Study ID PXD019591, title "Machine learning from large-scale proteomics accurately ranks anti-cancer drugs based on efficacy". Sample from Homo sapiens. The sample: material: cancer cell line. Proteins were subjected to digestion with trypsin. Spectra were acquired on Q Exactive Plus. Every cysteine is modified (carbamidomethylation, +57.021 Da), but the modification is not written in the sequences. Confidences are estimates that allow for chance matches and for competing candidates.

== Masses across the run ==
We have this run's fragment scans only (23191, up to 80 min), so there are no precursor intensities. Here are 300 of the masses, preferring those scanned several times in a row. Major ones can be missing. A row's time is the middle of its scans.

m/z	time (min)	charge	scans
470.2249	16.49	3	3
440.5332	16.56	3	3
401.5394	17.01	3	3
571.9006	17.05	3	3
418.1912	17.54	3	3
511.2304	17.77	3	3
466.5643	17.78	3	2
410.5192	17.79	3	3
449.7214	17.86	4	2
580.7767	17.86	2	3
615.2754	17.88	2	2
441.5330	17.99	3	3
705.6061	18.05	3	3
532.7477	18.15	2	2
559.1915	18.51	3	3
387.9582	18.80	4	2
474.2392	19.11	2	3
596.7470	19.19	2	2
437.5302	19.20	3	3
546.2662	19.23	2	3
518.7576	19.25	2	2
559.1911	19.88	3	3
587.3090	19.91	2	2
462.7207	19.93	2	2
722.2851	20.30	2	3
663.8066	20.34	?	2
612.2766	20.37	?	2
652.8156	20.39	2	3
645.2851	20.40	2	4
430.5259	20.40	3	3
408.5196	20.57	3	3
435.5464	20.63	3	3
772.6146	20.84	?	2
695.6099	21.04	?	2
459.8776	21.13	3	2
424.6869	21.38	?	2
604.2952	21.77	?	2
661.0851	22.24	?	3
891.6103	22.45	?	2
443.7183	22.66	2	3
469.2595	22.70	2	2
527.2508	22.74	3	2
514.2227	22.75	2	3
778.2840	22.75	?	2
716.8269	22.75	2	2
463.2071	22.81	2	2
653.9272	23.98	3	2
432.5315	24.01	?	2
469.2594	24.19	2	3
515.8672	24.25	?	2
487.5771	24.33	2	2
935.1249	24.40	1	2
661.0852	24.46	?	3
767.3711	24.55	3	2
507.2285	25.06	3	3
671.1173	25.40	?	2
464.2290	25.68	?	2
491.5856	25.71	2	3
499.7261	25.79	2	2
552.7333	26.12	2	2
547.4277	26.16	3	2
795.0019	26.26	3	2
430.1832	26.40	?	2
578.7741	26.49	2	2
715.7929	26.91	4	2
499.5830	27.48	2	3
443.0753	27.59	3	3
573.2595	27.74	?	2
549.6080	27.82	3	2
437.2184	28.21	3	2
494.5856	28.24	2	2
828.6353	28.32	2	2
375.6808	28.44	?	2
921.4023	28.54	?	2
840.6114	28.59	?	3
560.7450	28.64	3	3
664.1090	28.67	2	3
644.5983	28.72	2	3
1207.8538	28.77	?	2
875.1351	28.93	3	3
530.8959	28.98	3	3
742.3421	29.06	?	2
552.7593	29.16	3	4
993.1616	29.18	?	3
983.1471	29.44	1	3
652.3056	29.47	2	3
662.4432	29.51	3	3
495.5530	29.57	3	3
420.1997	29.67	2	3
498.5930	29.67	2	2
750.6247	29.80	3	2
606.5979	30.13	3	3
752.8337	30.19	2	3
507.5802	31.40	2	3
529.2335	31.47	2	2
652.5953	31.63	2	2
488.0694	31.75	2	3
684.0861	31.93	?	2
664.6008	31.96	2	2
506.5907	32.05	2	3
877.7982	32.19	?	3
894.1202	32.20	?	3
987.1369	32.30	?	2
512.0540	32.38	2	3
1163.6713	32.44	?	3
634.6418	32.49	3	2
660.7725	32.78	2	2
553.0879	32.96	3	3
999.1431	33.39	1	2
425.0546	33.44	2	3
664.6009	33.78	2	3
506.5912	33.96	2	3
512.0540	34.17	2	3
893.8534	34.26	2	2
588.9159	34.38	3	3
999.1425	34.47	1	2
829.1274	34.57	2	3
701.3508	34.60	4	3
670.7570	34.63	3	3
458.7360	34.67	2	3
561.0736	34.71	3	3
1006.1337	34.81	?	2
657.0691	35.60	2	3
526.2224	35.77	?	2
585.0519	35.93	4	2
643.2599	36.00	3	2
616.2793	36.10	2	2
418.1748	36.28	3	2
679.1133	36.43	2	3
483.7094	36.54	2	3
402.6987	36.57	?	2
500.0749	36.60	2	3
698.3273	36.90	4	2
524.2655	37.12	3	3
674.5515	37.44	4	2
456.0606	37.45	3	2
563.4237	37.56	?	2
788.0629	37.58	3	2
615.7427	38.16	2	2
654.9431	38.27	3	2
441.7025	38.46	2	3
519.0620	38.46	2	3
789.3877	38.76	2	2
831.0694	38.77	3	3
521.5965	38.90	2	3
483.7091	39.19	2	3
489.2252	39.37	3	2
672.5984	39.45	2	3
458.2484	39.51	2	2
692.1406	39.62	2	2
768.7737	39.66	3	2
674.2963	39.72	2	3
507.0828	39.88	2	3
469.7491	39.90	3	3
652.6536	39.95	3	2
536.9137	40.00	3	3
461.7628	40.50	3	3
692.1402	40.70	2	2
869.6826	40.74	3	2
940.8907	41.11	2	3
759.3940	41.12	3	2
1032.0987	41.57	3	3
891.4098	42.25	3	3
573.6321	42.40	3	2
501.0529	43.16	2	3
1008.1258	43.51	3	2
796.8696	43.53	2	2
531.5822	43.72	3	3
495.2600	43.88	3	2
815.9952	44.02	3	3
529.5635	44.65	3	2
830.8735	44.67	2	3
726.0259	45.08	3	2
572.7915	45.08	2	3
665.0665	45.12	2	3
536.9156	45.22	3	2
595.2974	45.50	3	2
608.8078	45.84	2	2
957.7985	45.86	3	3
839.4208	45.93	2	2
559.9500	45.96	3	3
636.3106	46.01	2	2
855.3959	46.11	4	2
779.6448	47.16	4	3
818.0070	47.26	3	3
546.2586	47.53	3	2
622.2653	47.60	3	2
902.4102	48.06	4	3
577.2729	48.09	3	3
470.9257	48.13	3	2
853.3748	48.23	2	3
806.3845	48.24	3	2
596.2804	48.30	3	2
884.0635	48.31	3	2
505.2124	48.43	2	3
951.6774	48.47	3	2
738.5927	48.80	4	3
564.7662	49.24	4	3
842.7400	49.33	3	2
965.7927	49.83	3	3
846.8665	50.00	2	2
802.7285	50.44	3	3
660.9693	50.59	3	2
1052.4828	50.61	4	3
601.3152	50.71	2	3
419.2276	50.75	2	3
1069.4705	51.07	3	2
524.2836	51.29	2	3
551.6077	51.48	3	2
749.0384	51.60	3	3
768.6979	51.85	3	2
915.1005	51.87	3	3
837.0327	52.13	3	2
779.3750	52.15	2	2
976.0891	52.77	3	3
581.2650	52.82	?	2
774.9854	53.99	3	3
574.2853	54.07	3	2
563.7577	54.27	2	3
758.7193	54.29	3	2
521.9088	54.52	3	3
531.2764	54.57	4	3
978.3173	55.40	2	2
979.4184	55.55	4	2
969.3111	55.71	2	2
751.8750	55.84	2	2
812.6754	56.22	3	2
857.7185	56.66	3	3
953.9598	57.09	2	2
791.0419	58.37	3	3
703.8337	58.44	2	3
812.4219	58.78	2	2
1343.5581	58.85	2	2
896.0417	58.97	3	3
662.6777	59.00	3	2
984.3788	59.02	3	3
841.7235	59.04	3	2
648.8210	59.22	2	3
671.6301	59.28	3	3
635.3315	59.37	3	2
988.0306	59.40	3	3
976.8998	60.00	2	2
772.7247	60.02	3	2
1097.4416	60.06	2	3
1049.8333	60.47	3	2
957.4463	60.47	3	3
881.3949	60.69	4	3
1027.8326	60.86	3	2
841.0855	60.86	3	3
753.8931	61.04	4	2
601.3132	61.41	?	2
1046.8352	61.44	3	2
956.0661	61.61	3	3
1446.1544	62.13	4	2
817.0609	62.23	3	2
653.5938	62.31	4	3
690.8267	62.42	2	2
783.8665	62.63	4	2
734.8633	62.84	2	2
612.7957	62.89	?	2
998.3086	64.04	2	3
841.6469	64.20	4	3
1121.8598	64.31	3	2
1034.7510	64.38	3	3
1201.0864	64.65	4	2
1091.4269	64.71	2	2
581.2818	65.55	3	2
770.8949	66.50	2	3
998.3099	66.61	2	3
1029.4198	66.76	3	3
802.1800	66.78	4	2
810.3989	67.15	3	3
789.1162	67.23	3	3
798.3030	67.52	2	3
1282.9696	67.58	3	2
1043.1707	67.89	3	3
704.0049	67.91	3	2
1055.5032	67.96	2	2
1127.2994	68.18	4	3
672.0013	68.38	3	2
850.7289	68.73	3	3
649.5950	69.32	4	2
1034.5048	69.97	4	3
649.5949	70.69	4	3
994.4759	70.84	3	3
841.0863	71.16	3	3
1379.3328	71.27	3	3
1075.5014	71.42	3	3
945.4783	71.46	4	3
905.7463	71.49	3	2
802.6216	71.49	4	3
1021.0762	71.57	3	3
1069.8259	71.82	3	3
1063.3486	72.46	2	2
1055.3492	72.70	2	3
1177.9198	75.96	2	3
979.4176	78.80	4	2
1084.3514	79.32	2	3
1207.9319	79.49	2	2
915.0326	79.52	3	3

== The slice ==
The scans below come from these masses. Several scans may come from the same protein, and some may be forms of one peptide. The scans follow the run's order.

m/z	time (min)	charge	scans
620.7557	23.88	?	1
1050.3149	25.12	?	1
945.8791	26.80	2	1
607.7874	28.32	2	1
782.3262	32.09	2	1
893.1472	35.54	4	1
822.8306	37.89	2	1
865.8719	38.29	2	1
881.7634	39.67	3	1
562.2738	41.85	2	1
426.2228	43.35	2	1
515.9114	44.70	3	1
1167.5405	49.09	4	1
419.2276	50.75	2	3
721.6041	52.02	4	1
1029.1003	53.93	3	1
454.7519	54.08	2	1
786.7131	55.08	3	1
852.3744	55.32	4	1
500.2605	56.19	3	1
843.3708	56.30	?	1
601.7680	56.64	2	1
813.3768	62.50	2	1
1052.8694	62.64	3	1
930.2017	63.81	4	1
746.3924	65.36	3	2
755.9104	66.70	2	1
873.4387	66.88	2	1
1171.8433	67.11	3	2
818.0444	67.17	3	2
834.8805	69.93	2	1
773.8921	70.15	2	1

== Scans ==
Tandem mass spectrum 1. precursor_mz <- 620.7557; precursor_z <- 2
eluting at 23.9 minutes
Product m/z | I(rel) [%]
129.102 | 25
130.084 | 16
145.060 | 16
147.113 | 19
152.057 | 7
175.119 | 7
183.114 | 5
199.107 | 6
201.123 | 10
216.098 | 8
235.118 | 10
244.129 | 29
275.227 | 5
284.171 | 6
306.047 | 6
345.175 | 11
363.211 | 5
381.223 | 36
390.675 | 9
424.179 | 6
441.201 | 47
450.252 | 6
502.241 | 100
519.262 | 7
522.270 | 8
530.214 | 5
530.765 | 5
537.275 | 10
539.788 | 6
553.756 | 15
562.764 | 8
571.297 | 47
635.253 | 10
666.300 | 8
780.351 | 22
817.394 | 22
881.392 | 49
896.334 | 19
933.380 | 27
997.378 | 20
Peaks accounted for:
381.22: y3
244.13: b3
933.38: y8-CH4SO
129.10: y1-H2O
997.38: y8
147.11: y1
896.33: y7
145.06: b2
130.08: y1-NH3
345.18: b4
635.25: y5
537.28: y5-H3PO4
284.17: y2
530.21: y4-H2O
363.21: y3-H2O
Putative peptide: SGVTNM[Oxidation]SS[Phospho]PHK (95%); else SGVTNM[Oxidation]S[Phospho]SPHK (5%)
The peaks do not settle the modification site.

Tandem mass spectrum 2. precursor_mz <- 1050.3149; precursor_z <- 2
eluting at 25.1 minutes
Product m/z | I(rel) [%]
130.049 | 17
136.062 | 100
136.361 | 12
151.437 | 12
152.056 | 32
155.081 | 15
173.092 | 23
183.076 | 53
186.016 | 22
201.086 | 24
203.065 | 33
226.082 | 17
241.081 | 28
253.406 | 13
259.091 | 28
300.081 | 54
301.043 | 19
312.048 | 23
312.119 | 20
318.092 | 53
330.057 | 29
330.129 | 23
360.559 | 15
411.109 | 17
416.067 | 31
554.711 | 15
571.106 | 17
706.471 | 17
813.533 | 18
Peaks accounted for:
183.08: b2-H2O
318.09: y3-H3PO4
203.07: y2-H3PO4
416.07: y3
201.09: b2
173.09: a2
330.13: b3
186.02: y1
312.12: b3-H2O
301.04: y2
Putative peptide: EAEEGEDDRDS[Phospho]ANGEDDS[Phospho] (90%)

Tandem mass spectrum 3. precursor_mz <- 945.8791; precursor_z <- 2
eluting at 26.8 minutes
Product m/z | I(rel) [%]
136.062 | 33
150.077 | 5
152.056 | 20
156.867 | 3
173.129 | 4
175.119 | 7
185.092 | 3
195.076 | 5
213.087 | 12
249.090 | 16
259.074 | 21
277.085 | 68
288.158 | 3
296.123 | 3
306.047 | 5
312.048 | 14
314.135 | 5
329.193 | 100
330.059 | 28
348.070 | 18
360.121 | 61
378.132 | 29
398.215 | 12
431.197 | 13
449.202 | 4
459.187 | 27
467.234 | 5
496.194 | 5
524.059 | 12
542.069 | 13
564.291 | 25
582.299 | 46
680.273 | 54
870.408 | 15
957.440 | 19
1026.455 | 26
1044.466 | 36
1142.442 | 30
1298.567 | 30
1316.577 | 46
Peaks accounted for:
329.19: y3
277.09: b2
360.12: b3-H2O
680.27: y6
1316.58: y14-H3PO4
582.30: y6-H3PO4
1044.47: y11-H3PO4
1142.44: y11
378.13: b3
459.19: b4-H2O
259.07: b2-H2O
957.44: y10-H3PO4
249.09: a2
870.41: y9-H3PO4
213.09: b2-CH4SO
398.22: y4-H3PO4
175.12: y1
496.19: y4
314.14: b3-CH4SO
185.09: internal PS
Putative peptide: M[Oxidation]ETVSNASSSSNPSS[Phospho]PGR (98%)

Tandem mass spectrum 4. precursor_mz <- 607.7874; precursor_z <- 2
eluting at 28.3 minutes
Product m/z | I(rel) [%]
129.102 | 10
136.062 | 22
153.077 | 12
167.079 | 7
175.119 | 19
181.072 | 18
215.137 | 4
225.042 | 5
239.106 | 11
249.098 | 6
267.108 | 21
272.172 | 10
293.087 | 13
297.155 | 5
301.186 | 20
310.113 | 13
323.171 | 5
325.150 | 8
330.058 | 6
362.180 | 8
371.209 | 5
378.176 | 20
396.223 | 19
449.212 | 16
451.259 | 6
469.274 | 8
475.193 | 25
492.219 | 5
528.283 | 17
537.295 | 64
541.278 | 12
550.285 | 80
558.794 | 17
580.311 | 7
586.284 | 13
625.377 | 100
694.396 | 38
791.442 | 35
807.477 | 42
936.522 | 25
Peaks accounted for: none
Putative peptide: not identified

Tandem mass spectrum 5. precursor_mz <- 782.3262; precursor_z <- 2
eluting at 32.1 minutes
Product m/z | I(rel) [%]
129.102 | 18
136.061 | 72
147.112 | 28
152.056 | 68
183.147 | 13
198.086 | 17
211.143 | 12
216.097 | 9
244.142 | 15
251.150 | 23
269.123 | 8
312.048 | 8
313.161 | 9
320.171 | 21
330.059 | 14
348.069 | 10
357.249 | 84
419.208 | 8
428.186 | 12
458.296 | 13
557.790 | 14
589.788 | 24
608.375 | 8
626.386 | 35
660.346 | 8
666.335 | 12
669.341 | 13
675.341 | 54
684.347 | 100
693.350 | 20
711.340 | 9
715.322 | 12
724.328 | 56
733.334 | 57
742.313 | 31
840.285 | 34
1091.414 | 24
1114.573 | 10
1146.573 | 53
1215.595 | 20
Peaks accounted for:
357.25: y3
733.33: p-H3PO4²⁺
626.39: y6
840.29: b8-H3PO4
147.11: y1
129.10: y1-H2O
244.14: b2
458.30: y4
428.19: b4-H3PO4
313.16: b3-H3PO4
608.38: y6-H2O
Putative peptide: RSS[Phospho]DTSGS[Phospho]PATPLK (55%); else RS[Phospho]SDTSGS[Phospho]PATPLK (15%); else RSSDTS[Phospho]GS[Phospho]PATPLK (5%); else RSSDT[Phospho]SGS[Phospho]PATPLK (5%)
The peaks do not settle the modification site.

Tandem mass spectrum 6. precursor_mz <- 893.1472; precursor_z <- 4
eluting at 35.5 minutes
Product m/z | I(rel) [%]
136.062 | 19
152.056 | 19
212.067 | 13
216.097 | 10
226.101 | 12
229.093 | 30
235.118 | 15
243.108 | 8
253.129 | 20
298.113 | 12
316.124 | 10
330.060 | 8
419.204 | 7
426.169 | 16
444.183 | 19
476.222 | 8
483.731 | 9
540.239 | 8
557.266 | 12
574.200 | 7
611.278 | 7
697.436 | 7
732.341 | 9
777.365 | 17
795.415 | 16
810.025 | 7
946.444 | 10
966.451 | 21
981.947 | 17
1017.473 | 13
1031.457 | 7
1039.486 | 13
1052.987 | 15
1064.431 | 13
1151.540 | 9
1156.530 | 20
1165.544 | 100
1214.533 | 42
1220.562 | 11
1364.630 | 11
Peaks accounted for:
1165.54: y24-H3PO4²⁺
1214.53: y24²⁺
229.09: b2
966.45: y10-H3PO4
253.13: y2
444.18: b4
981.95: y20-H3PO4²⁺
426.17: b4-H2O
1052.99: y22-H3PO4²⁺
235.12: y2-H2O
212.07: b2-NH3
1017.47: y21-H3PO4²⁺
1064.43: y10
298.11: b3-H2O
557.27: b5
216.10: internal SQ
316.12: b3
1151.54: y12-H3PO4
483.73: y10-H3PO4²⁺
732.34: y8-H3PO4
540.24: b5-NH3
476.22: y5-H3PO4
243.11: internal QN
810.03: y24³⁺
419.20: y4-H3PO4
574.20: y5
611.28: b6-NH3
Putative peptide: NNSQIASGQNQPQAAAGSHQLSMGQPHNAAGPS[Phospho]PH (90%)

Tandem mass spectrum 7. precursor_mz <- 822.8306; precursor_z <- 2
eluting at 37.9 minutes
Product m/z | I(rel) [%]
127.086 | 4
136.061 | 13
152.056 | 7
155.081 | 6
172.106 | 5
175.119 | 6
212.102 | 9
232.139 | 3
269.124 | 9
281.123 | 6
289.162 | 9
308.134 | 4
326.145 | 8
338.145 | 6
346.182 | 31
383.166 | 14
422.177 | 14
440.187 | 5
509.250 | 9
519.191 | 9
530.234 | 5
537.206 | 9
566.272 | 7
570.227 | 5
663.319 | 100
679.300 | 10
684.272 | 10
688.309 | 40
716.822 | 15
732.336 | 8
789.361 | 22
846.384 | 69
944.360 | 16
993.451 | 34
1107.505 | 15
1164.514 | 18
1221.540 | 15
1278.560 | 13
Peaks accounted for:
663.32: y7
846.38: y10-H3PO4
688.31: y16-H3PO4²⁺
993.45: y11-H3PO4
346.18: y4
789.36: y9-H3PO4
1164.51: y13-H3PO4
944.36: y10
1221.54: y14-H3PO4
716.82: y17-H3PO4²⁺
383.17: b6
422.18: b7-H2O
1278.56: y15-H3PO4
684.27: b9-NH3
509.25: y5
289.16: y3
537.21: b8-NH3
212.10: internal GGP
269.12: b4
326.15: b5
732.34: y8-H3PO4
566.27: y6
175.12: y1
155.08: internal GP
440.19: b7
530.23: internal PGGGNF
308.13: b5-H2O
127.09: internal GP-CO
232.14: y2
Putative peptide: GGGPGGGNFGGS[Phospho]PGYGGGR (99%)

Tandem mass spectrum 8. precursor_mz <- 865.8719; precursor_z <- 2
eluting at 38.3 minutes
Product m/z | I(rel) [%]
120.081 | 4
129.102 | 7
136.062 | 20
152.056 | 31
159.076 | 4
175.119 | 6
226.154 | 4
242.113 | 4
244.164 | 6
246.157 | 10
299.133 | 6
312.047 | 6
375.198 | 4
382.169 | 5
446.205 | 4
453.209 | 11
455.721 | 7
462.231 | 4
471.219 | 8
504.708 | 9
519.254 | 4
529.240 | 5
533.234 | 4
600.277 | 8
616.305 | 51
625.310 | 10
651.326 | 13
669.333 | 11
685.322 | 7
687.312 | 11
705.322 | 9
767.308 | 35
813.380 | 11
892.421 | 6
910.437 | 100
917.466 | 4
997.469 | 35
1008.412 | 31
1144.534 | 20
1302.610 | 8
Peaks accounted for:
910.44: y10-H3PO4
616.31: y6
997.47: y11-H3PO4
1008.41: y10
1144.53: y12-H3PO4
813.38: y9-H3PO4
246.16: y2
504.71: y10²⁺
705.32: b8-H2O
471.22: b6-H2O
1302.61: y14-H3PO4
455.72: y10-H3PO4²⁺
685.32: y7-H3PO4
175.12: y1
375.20: y3
242.11: internal SPG
462.23: y4
519.25: y5
159.08: internal TG
120.08: immonium F
Putative peptide: ATGTGTFSPGAS[Phospho]PGSEAR (99%)

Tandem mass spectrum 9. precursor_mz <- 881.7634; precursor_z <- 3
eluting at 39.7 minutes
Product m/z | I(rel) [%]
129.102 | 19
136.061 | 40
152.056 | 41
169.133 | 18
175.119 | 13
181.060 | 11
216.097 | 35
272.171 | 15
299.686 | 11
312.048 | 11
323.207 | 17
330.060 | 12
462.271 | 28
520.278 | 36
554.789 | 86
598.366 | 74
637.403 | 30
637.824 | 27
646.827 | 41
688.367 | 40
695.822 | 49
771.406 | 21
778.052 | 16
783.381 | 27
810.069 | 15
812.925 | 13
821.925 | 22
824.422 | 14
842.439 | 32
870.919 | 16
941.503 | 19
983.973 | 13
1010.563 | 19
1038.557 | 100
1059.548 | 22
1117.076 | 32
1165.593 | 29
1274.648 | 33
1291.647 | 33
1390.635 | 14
Peaks accounted for:
554.79: y10-H3PO4²⁺
598.37: y5
695.82: y12²⁺
646.83: y12-H3PO4²⁺
520.28: y9²⁺
216.10: b2
1117.08: y22-H3PO4²⁺
462.27: internal PPPVA
821.93: y16-H3PO4²⁺
870.92: y16²⁺
810.07: y23³⁺
1390.64: y12
175.12: y1
983.97: y18²⁺
299.69: y5²⁺
Putative peptide: SQPPPVAPEPGPVPSS[Phospho]PSQEPPTKR (75%); else SQPPPVAPEPGPVPS[Phospho]SPSQEPPTKR (10%)
The peaks do not settle the modification site.

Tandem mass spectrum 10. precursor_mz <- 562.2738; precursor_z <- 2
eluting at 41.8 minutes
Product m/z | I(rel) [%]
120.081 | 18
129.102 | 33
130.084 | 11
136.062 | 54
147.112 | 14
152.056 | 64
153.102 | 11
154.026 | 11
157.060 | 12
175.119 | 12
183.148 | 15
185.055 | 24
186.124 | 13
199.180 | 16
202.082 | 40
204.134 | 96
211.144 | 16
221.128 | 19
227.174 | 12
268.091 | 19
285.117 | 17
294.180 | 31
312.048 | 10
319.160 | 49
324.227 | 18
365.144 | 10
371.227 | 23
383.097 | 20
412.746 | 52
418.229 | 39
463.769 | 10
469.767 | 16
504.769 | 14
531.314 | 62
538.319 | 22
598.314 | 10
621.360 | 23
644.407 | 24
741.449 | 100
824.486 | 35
Peaks accounted for:
741.45: y7
204.13: y2
531.31: y5
412.75: y8-H3PO4²⁺
319.16: y3
202.08: b2
418.23: y4
824.49: y8-H3PO4
129.10: y1-H2O
185.06: b2-NH3
371.23: y7²⁺
538.32: internal PILVD
383.10: b3
324.23: internal PIL
285.12: b3-H3PO4
469.77: y9-H3PO4²⁺
211.14: internal PI
199.18: internal IL-CO
183.15: internal PI-CO
147.11: y1
186.12: y2-H2O
227.17: internal IL
130.08: y1-NH3
Putative peptide: SNT[Phospho]PILVDGK (99%)

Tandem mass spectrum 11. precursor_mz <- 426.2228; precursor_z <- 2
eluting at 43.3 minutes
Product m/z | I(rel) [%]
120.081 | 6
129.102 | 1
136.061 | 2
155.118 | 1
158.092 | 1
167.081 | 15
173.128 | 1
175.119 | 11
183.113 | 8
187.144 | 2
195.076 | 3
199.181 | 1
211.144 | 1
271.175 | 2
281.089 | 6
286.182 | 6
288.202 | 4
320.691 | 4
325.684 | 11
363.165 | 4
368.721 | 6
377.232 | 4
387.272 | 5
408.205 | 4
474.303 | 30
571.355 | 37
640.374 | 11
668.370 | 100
Peaks accounted for:
571.36: y5
474.30: y4
640.37: y6-H3PO4
175.12: y1
183.11: b2-H3PO4
281.09: b2
286.18: y5²⁺
387.27: y3
288.20: y2
320.69: y6-H3PO4²⁺
377.23: p-H3PO4²⁺
271.18: y2-NH3
158.09: y1-NH3
Putative peptide: IS[Phospho]PSVLR (99%)

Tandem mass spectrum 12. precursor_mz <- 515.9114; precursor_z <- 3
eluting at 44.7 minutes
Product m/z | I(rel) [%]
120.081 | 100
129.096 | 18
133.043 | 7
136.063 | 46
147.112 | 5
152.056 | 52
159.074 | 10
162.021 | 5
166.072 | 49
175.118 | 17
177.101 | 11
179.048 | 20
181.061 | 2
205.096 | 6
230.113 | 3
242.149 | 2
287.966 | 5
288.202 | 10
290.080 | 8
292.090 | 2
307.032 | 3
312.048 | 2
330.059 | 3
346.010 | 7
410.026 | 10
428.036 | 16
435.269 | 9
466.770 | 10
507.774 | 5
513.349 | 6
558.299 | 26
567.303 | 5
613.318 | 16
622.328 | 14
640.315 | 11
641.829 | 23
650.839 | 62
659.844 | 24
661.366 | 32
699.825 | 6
Peaks accounted for:
120.08: immonium F
650.84: y11-H3PO4²⁺
661.37: y5
558.30: y9-H3PO4²⁺
175.12: y1
622.33: y10-H3PO4²⁺
177.10: a2
288.20: y2
435.27: y3
699.83: y11²⁺
205.10: b2
507.77: y8-H3PO4²⁺
230.11: internal QT
Putative peptide: FGQTNRT[Phospho]PEFLR (95%)

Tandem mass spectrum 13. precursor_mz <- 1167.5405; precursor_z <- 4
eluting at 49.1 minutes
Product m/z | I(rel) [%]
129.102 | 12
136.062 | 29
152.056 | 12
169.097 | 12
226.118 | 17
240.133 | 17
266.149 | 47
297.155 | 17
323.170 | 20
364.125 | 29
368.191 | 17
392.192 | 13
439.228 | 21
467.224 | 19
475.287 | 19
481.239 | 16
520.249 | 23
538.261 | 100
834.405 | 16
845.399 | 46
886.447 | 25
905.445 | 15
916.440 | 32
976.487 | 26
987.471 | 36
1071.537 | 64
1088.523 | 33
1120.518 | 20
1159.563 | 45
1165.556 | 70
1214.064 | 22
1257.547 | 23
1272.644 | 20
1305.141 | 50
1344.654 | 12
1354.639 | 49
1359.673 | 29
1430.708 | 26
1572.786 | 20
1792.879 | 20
Peaks accounted for: none
Putative peptide: unidentified

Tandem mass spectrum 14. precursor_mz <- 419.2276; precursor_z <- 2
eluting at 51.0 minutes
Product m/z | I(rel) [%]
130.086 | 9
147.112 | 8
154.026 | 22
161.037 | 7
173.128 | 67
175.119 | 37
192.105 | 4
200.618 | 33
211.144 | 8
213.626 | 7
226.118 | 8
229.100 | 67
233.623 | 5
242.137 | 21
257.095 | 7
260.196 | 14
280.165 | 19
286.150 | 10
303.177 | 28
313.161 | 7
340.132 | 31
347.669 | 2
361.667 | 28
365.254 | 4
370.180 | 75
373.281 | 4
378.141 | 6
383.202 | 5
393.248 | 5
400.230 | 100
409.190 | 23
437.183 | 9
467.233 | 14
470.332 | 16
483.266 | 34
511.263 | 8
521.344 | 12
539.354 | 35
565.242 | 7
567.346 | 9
Peaks accounted for:
173.13: a2
539.35: y5-H3PO4
340.13: a3
470.33: y4
260.20: y2
130.09: y1-NH3
147.11: y1
378.14: internal LS[Phospho]P
373.28: y3
Putative peptide: SLS[Phospho]PLIK (75%); else S[Phospho]LSPLIK (20%)
The peaks do not settle the modification site.

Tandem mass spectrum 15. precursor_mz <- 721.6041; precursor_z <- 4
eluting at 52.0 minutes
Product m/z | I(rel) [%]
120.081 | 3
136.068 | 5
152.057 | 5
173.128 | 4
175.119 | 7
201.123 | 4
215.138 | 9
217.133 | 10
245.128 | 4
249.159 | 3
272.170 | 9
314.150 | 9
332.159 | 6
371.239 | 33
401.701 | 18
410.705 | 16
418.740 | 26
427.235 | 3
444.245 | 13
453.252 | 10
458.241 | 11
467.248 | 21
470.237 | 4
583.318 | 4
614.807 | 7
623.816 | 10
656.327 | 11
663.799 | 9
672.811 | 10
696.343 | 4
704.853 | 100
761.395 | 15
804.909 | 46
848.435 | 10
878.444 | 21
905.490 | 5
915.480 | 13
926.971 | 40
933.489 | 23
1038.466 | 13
Peaks accounted for:
704.85: y12²⁺
804.91: y14²⁺
926.97: y16²⁺
371.24: y3
418.74: y7²⁺
933.49: b8-H3PO4
878.44: y15²⁺
467.25: b8-H3PO4²⁺
410.71: b7-H3PO4²⁺
761.40: y13²⁺
656.33: y11²⁺
672.81: b11-H2O²⁺
217.13: internal PF-CO
215.14: a2
314.15: internal PFS-H2O
272.17: y2
175.12: y1
332.16: internal PFS
470.24: y12³⁺
696.34: y12-NH3²⁺
245.13: internal PF
583.32: y5
201.12: internal SL
173.13: internal SL-CO
120.08: immonium F
Putative peptide: ELTNRHS[Phospho]LPFSLPSQMEPRPDVPR (60%); else ELT[Phospho]NRHSLPFSLPSQMEPRPDVPR (40%)
The peaks do not settle the modification site.

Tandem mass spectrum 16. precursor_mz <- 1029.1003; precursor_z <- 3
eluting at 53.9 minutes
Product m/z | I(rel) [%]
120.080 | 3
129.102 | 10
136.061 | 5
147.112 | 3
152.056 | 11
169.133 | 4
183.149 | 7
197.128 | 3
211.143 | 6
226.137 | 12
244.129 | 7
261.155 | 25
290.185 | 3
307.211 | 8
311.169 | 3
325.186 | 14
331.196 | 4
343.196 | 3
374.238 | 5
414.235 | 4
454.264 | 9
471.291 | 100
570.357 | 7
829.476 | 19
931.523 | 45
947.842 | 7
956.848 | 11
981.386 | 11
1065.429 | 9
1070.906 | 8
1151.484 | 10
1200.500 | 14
Peaks accounted for:
471.29: y4
261.16: y2
829.48: y8
325.19: internal PLN
956.85: b16-H3PO4²⁺
129.10: y1-H2O
454.26: y4-NH3
307.21: b3-H2O
183.15: internal PL-CO
244.13: y2-NH3
570.36: y5
211.14: internal PL
374.24: y3
169.13: internal PV-CO
147.11: y1
311.17: internal PVN
197.13: internal PV
120.08: immonium F
Putative peptide: KPVNYS[Phospho]QFDHSDS[Phospho]DDDFVSATVPLNK (20%); else KPVNYS[Phospho]QFDHS[Phospho]DSDDDFVSATVPLNK (20%); else KPVNYSQFDHS[Phospho]DS[Phospho]DDDFVSATVPLNK (20%); else KPVNY[Phospho]SQFDHSDS[Phospho]DDDFVSATVPLNK (10%)
The peaks do not settle the modification site.

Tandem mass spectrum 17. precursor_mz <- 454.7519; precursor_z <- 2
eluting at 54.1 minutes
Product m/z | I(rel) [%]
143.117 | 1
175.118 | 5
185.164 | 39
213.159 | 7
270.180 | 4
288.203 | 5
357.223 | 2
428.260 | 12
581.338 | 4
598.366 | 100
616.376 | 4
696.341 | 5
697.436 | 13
Peaks accounted for:
598.37: y6-H3PO4
185.16: a2
697.44: y7-H3PO4
428.26: y4-H3PO4
213.16: b2
696.34: y6
175.12: y1
288.20: y2
270.18: b3
357.22: y3-H3PO4
Putative peptide: LVGLAS[Phospho]LR (99%)

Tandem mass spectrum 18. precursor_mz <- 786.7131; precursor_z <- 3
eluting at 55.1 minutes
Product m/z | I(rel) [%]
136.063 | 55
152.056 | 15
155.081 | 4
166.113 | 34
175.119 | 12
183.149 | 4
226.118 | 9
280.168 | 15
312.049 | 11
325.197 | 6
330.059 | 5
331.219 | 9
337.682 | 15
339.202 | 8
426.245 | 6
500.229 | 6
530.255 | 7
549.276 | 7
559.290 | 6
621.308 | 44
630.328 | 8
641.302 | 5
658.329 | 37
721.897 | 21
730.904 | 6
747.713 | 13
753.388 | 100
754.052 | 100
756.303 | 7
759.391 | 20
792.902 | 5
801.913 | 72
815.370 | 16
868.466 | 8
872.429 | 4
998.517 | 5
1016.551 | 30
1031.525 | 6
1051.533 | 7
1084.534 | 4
Peaks accounted for:
753.39: y13²⁺
754.05: p-H3PO4³⁺
801.91: y14²⁺
658.33: b6-H3PO4
166.11: y2²⁺
280.17: y4²⁺
337.68: y5²⁺
175.12: y1
331.22: y2
868.47: b8-H3PO4
630.33: internal PIYQAG
756.30: b6
1031.53: b9-H3PO4
325.20: b3-H3PO4
792.90: y14-H2O²⁺
1084.53: y10-NH3
Putative peptide: RVS[Phospho]FADPIYQAGLADDIDRR (90%)

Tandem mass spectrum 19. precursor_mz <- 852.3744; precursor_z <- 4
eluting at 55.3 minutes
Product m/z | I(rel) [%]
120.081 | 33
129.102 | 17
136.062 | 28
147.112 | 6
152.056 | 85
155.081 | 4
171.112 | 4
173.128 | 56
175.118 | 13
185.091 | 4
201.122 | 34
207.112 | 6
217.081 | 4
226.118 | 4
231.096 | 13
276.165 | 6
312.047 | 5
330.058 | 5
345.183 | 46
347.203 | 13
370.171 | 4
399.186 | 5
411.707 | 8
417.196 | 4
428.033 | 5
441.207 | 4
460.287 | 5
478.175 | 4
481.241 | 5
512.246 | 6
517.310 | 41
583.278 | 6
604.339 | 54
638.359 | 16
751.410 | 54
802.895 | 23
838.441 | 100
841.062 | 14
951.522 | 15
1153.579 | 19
Peaks accounted for:
838.44: y8
173.13: a2
604.34: y6
751.41: y7
517.31: y5
201.12: b2
120.08: immonium F
1153.58: y11
951.52: y9
231.10: internal TE
175.12: y1
347.20: y3
276.17: y2
460.29: y4
399.19: b4-H2O
217.08: internal TD
417.20: b4
185.09: internal PS
171.11: internal GI
Putative peptide: SLTDPSQES[Phospho]HTEAISDAETSSSDISFSGIATR (20%); else SLTDPS[Phospho]QESHTEAISDAETSSSDISFSGIATR (15%); else SLTDPSQESHTEAIS[Phospho]DAETSSSDISFSGIATR (15%); else SLTDPSQESHT[Phospho]EAISDAETSSSDISFSGIATR (10%)
The peaks do not settle the modification site.

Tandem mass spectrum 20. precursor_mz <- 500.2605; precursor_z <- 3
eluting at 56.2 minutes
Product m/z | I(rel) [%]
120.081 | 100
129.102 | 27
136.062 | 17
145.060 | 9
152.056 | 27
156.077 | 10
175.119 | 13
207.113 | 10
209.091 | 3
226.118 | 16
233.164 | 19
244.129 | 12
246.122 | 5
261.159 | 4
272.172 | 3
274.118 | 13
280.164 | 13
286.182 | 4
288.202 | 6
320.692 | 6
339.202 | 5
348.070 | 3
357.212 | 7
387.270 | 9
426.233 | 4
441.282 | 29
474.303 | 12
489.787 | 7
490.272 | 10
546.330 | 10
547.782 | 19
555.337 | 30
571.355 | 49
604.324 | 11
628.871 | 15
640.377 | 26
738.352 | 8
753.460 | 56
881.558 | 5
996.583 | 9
Against scan 11, the neutral mass is about 647.33 Da heavier. Shared peaks include scan 11's y1, y2, y3, y4, y5 and y5²⁺.
Peaks accounted for:
120.08: immonium F
753.46: y7-H3PO4
571.36: y5
555.34: y10-H3PO4²⁺
441.28: y8-H3PO4²⁺
640.38: y6-H3PO4
233.16: internal FL-CO
547.78: y9²⁺
628.87: y11-H3PO4²⁺
274.12: b3-H2O
175.12: y1
474.30: y4
244.13: internal DK
604.32: y10²⁺
490.27: y8²⁺
145.06: b2
387.27: y3
996.58: y9-H3PO4
738.35: y6
357.21: internal LDK
320.69: y6-H3PO4²⁺
288.20: y2
881.56: y8-H3PO4
261.16: internal FL
286.18: y5²⁺
Putative peptide: GSFLDKIS[Phospho]PSVLR (99%)

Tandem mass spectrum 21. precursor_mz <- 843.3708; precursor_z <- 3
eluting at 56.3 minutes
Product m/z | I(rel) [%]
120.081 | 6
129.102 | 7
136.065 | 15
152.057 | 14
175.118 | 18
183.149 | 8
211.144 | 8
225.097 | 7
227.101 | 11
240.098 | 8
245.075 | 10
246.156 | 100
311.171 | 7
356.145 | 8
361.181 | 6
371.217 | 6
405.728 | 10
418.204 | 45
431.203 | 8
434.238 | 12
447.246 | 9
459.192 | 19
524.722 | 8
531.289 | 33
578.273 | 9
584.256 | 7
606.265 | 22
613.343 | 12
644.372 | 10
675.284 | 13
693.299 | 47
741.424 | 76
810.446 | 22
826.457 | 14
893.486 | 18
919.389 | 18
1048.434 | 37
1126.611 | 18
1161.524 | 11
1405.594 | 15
Peaks accounted for:
246.16: y2
741.42: y7
693.30: b6
418.20: y4
1048.43: b9
531.29: y5
810.45: y8-H3PO4
606.27: b5
459.19: b4
919.39: b8
175.12: y1
1405.59: b12
675.28: b6-H2O
1161.52: b10
227.10: internal PE
644.37: y6
405.73: y8-H3PO4²⁺
245.08: internal DE
578.27: a5
183.15: internal PL-CO
356.15: internal PEE
211.14: internal PL
431.20: a4
524.72: b9²⁺
584.26: internal PEELD
371.22: y7²⁺
120.08: immonium F
361.18: y3
Putative peptide: ASYHFSPEELDENTS[Phospho]PLLGDAR (99%)

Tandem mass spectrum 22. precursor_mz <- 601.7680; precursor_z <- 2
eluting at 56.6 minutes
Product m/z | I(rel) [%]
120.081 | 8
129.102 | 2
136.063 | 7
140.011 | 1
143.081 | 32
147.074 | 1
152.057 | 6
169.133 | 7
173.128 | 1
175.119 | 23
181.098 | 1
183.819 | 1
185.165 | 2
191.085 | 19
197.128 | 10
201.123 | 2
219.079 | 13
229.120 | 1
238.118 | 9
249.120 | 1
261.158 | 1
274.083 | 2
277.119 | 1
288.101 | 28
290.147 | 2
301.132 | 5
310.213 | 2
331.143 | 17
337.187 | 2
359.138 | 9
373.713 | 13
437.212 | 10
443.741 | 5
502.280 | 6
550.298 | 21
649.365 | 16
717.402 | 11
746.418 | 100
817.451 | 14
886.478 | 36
Peaks accounted for:
746.42: y6
886.48: y8-H3PO4
288.10: b3-H3PO4
175.12: y1
550.30: y4
191.09: a2
649.37: y5
817.45: y7
219.08: b2
373.71: y6²⁺
197.13: internal PV
437.21: y3
359.14: b4-H3PO4
120.08: immonium F
169.13: internal PV-CO
443.74: y8-H3PO4²⁺
310.21: internal PVI
290.15: y2
261.16: internal IF
Putative peptide: SMS[Phospho]APVIFDR (99%)

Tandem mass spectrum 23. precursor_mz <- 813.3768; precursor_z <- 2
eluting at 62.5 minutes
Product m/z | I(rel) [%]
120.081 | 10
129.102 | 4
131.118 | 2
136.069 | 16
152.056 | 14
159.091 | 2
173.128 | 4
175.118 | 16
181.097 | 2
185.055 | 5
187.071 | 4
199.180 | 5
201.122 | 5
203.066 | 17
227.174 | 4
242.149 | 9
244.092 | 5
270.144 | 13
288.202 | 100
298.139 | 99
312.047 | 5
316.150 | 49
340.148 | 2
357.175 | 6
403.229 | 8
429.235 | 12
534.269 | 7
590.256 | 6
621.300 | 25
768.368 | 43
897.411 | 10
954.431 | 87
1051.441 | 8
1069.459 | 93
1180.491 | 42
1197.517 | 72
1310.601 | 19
Peaks accounted for:
288.20: y2
298.14: b3-H2O
1069.46: y9
954.43: y8
1197.52: y10
316.15: b3
768.37: y6
1180.49: y10-NH3
621.30: y5
1310.60: y11
203.07: b2
175.12: y1
429.24: b4
897.41: y7
120.08: immonium F
242.15: internal LQ
1051.44: y9-H2O
403.23: y3
534.27: y4
590.26: y10-H2O²⁺
357.18: internal LQD
244.09: internal QD
199.18: internal LL-CO
185.06: b2-H2O
201.12: internal SL
227.17: internal LL
173.13: internal SL-CO
187.07: internal GE
Putative peptide: DSLLQDGEFSMDLR (99%)

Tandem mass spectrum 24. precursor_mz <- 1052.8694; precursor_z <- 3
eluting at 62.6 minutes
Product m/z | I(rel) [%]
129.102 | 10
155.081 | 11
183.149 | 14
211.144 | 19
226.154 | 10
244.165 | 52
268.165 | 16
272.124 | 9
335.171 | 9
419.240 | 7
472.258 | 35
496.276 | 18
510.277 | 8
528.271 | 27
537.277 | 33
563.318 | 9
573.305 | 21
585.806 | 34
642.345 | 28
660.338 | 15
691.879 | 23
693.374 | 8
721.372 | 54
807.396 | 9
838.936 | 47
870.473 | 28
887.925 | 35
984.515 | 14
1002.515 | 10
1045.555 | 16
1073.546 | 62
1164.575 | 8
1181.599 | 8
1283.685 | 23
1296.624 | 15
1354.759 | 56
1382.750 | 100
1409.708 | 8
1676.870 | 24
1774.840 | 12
Peaks accounted for:
1382.75: b13
1073.55: b10
1354.76: a13
721.37: b6
244.17: y2
838.94: y16-H3PO4²⁺
887.93: y16²⁺
472.26: y4
585.81: b11²⁺
537.28: b10²⁺
642.35: b12²⁺
870.47: y8
528.27: b10-H2O²⁺
1676.87: y16-H3PO4
691.88: b13²⁺
1283.69: b12
573.31: y5
211.14: internal PL
496.28: internal PGLLD
1045.56: a10
268.17: internal PGL
1296.62: y12-H3PO4
660.34: y6
984.52: y9
183.15: internal PL-CO
1774.84: y16
155.08: internal PG
129.10: y1-H2O
226.15: y2-H2O
1002.52: b9
563.32: internal PPSAPL
1409.71: y13-H3PO4
1181.60: y11-H3PO4
510.28: b4
693.37: a6
Putative peptide: RPQQPNPPSAPLVPGLLDQS[Phospho]NPLSTPMPK (99%)

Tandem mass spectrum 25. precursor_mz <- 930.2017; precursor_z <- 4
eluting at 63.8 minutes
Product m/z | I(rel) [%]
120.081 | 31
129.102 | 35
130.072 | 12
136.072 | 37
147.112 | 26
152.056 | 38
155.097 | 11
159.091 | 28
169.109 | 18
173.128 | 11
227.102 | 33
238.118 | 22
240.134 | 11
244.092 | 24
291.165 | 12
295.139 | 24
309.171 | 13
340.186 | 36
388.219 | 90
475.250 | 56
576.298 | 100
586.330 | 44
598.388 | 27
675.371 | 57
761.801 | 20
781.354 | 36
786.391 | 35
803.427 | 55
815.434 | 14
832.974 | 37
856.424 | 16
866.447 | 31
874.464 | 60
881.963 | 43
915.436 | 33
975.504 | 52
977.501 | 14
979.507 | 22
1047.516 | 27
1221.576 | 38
Peaks accounted for:
576.30: y6
388.22: y4
874.46: y9
675.37: y7
475.25: y5
803.43: y8
975.50: y10
1221.58: y12
340.19: internal IPE
786.39: y8-NH3
129.10: y1-H2O
915.44: b17²⁺
227.10: internal PE
866.45: b17-H3PO4²⁺
147.11: y1
244.09: internal QD
979.51: b19-H3PO4²⁺
238.12: b3-H3PO4
291.17: y3
Putative peptide: APS[Phospho]VANVGSHCDLSLKIPEISIQDMTAQVTSPSGK (40%); else APSVANVGS[Phospho]HCDLSLKIPEISIQDMTAQVTSPSGK (30%); else APSVANVGSHCDLS[Phospho]LKIPEISIQDMTAQVTSPSGK (15%)
The peaks do not settle the modification site.

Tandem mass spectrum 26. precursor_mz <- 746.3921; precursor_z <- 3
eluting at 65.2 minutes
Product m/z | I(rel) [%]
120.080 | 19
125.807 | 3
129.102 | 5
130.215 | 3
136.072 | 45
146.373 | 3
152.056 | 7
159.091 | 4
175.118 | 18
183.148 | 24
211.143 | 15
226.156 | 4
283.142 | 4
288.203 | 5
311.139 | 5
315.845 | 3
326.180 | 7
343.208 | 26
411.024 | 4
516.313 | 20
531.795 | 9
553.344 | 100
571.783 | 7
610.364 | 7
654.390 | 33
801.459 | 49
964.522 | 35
Peaks accounted for:
553.34: y5
801.46: y7
964.52: y8
654.39: y6
343.21: y3
183.15: a2
120.08: immonium F
175.12: y1
211.14: b2
531.80: b10-H3PO4²⁺
326.18: y3-NH3
311.14: internal YF
226.16: internal PK
283.14: internal YF-CO
Putative peptide: LPPKVES[Phospho]LESLYFTPIPAR (45%); else LPPKVESLES[Phospho]LYFTPIPAR (45%)
The peaks do not settle the modification site.

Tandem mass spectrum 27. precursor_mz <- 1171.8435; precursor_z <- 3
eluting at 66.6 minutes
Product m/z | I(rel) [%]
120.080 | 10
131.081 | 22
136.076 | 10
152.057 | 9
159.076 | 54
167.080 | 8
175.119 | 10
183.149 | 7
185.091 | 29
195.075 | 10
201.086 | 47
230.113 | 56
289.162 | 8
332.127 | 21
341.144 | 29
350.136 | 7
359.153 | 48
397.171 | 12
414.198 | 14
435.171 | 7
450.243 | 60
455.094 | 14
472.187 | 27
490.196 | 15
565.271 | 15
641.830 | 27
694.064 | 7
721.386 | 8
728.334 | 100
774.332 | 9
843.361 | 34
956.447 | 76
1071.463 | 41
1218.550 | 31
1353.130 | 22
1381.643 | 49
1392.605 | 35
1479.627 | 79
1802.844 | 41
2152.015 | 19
Peaks accounted for:
728.33: y5
1479.63: y12
956.45: y7
450.24: y3
230.11: b3
159.08: b2
359.15: b4
201.09: internal AE
1802.84: y15
1071.46: y8
1392.61: y11
843.36: y6
1218.55: y9
185.09: internal PS
341.14: b4-H2O
472.19: b5-H2O
131.08: a2
332.13: internal AEM
565.27: y4
490.20: b5
120.08: immonium F
136.08: immonium Y
175.12: y1
167.08: internal PS-H2O
350.14: internal SFD
Putative peptide: SAAEMYGSVTEHPS[Phospho]PSPLLSSSFDLDYDFQR (40%); else SAAEMYGSVTEHPSPS[Phospho]PLLSSSFDLDYDFQR (35%); else SAAEMYGS[Phospho]VTEHPSPSPLLSSSFDLDYDFQR (15%); else SAAEMYGSVT[Phospho]EHPSPSPLLSSSFDLDYDFQR (5%)
The peaks do not settle the modification site.

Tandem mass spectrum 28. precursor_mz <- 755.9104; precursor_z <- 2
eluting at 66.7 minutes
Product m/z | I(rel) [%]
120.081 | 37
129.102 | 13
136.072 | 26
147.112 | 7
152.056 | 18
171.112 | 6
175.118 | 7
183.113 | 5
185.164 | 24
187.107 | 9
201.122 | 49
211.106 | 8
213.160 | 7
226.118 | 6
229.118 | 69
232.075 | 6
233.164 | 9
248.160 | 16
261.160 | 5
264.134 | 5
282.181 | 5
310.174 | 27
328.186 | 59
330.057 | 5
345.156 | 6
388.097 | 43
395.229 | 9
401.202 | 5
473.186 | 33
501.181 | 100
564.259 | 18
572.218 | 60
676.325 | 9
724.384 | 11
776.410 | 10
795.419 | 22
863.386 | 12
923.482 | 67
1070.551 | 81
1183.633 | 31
Peaks accounted for:
1070.55: y10
229.12: b2
923.48: y9
328.19: b3
201.12: a2
120.08: immonium F
1183.63: y11
310.17: b3-H2O
185.16: internal VI-CO
795.42: y7
248.16: y2
129.10: y1-H2O
724.38: y6
233.16: internal IF-CO
395.23: y3
211.11: b2-H2O
147.11: y1
213.16: internal VI
261.16: internal IF
401.20: internal ASEL
Putative peptide: EVVIFGAASELFTK (99%)

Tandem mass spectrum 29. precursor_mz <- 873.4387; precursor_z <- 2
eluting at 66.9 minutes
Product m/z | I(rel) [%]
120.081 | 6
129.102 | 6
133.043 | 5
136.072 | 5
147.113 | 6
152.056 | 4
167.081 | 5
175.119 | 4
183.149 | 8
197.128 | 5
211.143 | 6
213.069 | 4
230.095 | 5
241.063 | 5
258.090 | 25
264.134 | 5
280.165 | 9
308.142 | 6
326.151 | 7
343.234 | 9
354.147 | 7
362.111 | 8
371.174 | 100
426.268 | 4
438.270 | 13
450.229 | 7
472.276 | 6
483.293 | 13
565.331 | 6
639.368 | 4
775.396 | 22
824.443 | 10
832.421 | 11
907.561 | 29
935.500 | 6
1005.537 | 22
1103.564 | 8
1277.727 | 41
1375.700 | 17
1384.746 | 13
Peaks accounted for:
371.17: b3
1277.73: y12-H3PO4
907.56: y9-H3PO4
258.09: b2
1005.54: y9
1375.70: y12
483.29: y5-H3PO4
824.44: p-H3PO4²⁺
343.23: y3
183.15: internal PL-CO
129.10: y1-H2O
147.11: y1
211.14: internal PL
230.10: a2
197.13: internal PV
133.04: a1
426.27: y4-H3PO4
639.37: y12-H3PO4²⁺
Putative peptide: CPLPCIPTLIGT[Phospho]PVK (99%)

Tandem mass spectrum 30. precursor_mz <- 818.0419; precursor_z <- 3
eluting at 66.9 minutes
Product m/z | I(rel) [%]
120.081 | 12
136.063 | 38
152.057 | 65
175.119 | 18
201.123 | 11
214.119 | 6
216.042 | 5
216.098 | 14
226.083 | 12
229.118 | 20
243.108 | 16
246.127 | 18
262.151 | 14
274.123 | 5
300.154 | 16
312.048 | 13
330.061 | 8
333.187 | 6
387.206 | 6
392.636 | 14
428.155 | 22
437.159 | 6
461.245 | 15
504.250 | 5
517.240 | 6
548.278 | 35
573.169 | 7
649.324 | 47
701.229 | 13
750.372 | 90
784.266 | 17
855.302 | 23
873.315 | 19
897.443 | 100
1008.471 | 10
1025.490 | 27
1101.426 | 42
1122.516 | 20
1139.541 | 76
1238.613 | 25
Peaks accounted for:
897.44: y8
750.37: y7
1139.54: y10
649.32: y6
1101.43: b9
548.28: y5
1025.49: y9
1238.61: y11
855.30: b7-H2O
1122.52: y10-NH3
229.12: internal LD
873.32: b7
175.12: y1
784.27: b6-H2O
243.11: internal NQ
300.15: internal ALD
461.25: y4
216.10: b2
262.15: y2
701.23: b5
120.08: immonium F
201.12: internal LD-CO
1008.47: y9-NH3
573.17: b4
214.12: internal VN
333.19: y3
504.25: y9-H2O²⁺
216.04: immonium Y(ph)
Putative peptide: NTY[Phospho]NQTALDIVNQFTTSQASR (99%)

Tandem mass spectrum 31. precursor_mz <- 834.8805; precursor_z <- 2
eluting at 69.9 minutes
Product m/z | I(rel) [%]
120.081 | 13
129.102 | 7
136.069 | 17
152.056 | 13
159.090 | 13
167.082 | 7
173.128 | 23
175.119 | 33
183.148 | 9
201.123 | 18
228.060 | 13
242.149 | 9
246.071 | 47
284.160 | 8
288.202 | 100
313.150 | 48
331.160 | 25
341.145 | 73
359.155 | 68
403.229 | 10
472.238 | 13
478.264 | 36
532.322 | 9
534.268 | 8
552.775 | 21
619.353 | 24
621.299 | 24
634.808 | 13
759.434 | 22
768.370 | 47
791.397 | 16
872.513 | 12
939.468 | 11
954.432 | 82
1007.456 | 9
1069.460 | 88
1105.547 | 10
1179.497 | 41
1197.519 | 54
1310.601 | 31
Against scan 23, this peptide measures about 43.01 Da heavier. The peaks in common include scan 23's y3, y4, y5, y6, y8, y9, y10 and y11. Shifted by that mass: that scan's b2 to 246.07, b3 to 359.16, b4 to 472.24.
Peaks accounted for:
288.20: y2
1069.46: y9
954.43: y8
341.15: b3-H2O
359.16: b3
1197.52: y10
246.07: b2
768.37: y6
1179.50: y10-H2O
175.12: y1
1310.60: y11
331.16: a3
621.30: y5
173.13: internal SL-CO
201.12: internal SL
120.08: immonium F
472.24: b4
228.06: b2-H2O
403.23: y3
242.15: internal LQ
534.27: y4
Putative peptide: [Carbamyl]-DSLLQDGEFSMDLR (85%)

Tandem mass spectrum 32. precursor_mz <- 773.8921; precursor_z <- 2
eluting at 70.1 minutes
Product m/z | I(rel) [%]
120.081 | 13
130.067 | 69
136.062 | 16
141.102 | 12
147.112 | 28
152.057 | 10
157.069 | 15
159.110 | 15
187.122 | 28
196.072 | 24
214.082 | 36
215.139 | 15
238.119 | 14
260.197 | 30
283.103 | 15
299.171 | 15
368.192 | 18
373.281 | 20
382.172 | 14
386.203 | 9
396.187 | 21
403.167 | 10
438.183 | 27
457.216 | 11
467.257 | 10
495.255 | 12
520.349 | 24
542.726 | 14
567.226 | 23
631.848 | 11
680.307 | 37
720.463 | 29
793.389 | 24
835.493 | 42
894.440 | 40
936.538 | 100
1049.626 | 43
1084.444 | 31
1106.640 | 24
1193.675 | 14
Peaks accounted for:
936.54: y8
1049.63: y9
835.49: y7
260.20: y2
720.46: y6
147.11: y1
520.35: y4
1106.64: y10
373.28: y3
159.11: a2
215.14: internal LT
1193.68: y11
120.08: immonium F
631.85: y12-H3PO4²⁺
Putative peptide: VSS[Phospho]SGLTDSLFILK (65%); else VS[Phospho]SSGLTDSLFILK (30%)
The peaks do not settle the modification site.

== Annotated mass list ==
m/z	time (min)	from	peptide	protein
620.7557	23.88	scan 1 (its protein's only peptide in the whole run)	SGVTNM[Oxidation]SS[Phospho]PHK (site uncertain)	TBC1D13 (rests on one peptide)
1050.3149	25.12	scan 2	EAEEGEDDRDS[Phospho]ANGEDDS[Phospho]	HNRNPC
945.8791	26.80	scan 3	M[Oxidation]ETVSNASSSSNPSS[Phospho]PGR	PDS5B
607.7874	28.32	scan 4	unknown	-
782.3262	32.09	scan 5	RSS[Phospho]DTSGS[Phospho]PATPLK (site uncertain)	APBB1IP
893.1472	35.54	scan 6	NNSQIASGQNQPQAAAGSHQLSMGQPHNAAGPS[Phospho]PH	ARHGAP17
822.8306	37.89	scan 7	GGGPGGGNFGGS[Phospho]PGYGGGR	HNRNPA2B1
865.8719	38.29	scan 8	ATGTGTFSPGAS[Phospho]PGSEAR	PKN1
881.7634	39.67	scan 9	SQPPPVAPEPGPVPSS[Phospho]PSQEPPTKR (site uncertain)	UBXN1
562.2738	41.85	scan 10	SNT[Phospho]PILVDGK	GPI
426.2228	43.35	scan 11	IS[Phospho]PSVLR	SARG
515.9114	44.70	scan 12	FGQTNRT[Phospho]PEFLR	EEF1G
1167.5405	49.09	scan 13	unknown	-
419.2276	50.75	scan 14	SLS[Phospho]PLIK (site uncertain)	HAUS6
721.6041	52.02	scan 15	ELTNRHS[Phospho]LPFSLPSQMEPRPDVPR (site uncertain)	CBL
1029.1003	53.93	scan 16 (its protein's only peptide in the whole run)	KPVNYS[Phospho]QFDHSDS[Phospho]DDDFVSATVPLNK (only a guess)	RAD51AP1, if the peptide is right (rests on one peptide)
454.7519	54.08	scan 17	LVGLAS[Phospho]LR	HMGCL
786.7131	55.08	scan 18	RVS[Phospho]FADPIYQAGLADDIDRR	RIF1
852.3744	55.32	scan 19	SLTDPSQES[Phospho]HTEAISDAETSSSDISFSGIATR (only a guess)	DNTTIP2, if the peptide is right
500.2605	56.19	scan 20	GSFLDKIS[Phospho]PSVLR	SARG
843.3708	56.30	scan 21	ASYHFSPEELDENTS[Phospho]PLLGDAR	TACC1
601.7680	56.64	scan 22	SMS[Phospho]APVIFDR	SNX2
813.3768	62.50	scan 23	DSLLQDGEFSMDLR	PFN1
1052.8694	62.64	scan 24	RPQQPNPPSAPLVPGLLDQS[Phospho]NPLSTPMPK	GTF3C2
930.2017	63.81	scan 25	APS[Phospho]VANVGSHCDLSLKIPEISIQDMTAQVTSPSGK (site uncertain)	FLNA
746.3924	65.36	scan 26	LPPKVES[Phospho]LESLYFTPIPAR (site uncertain)	NUMA1
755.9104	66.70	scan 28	EVVIFGAASELFTK	HMGCL
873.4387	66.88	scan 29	CPLPCIPTLIGT[Phospho]PVK	RACGAP1
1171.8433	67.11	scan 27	SAAEMYGSVTEHPS[Phospho]PSPLLSSSFDLDYDFQR (site uncertain)	HNRNPC
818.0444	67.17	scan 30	NTY[Phospho]NQTALDIVNQFTTSQASR	CASKIN2
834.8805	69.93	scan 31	[Carbamyl]-DSLLQDGEFSMDLR	PFN1
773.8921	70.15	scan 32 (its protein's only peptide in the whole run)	VSS[Phospho]SGLTDSLFILK (site uncertain)	DENND1B (rests on one peptide)

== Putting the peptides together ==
- Scans 2 and 27: 2 peptides of Heterogeneous nuclear ribonucleoproteins C1/C2 (HNRNPC, P07910). These scans cover residues 100-130 and 289-306 of its 306 residues.
- Scans 11 and 20: 2 peptides of Specifically androgen-regulated gene protein (SARG, Q9BW04). These scans cover residues 512-524 of its 601 residues.
- Scans 17 and 28: 2 peptides of Hydroxymethylglutaryl-CoA lyase, mitochondrial (HMGCL, P35914). These scans cover residues 12-19 and 123-136 of its 325 residues.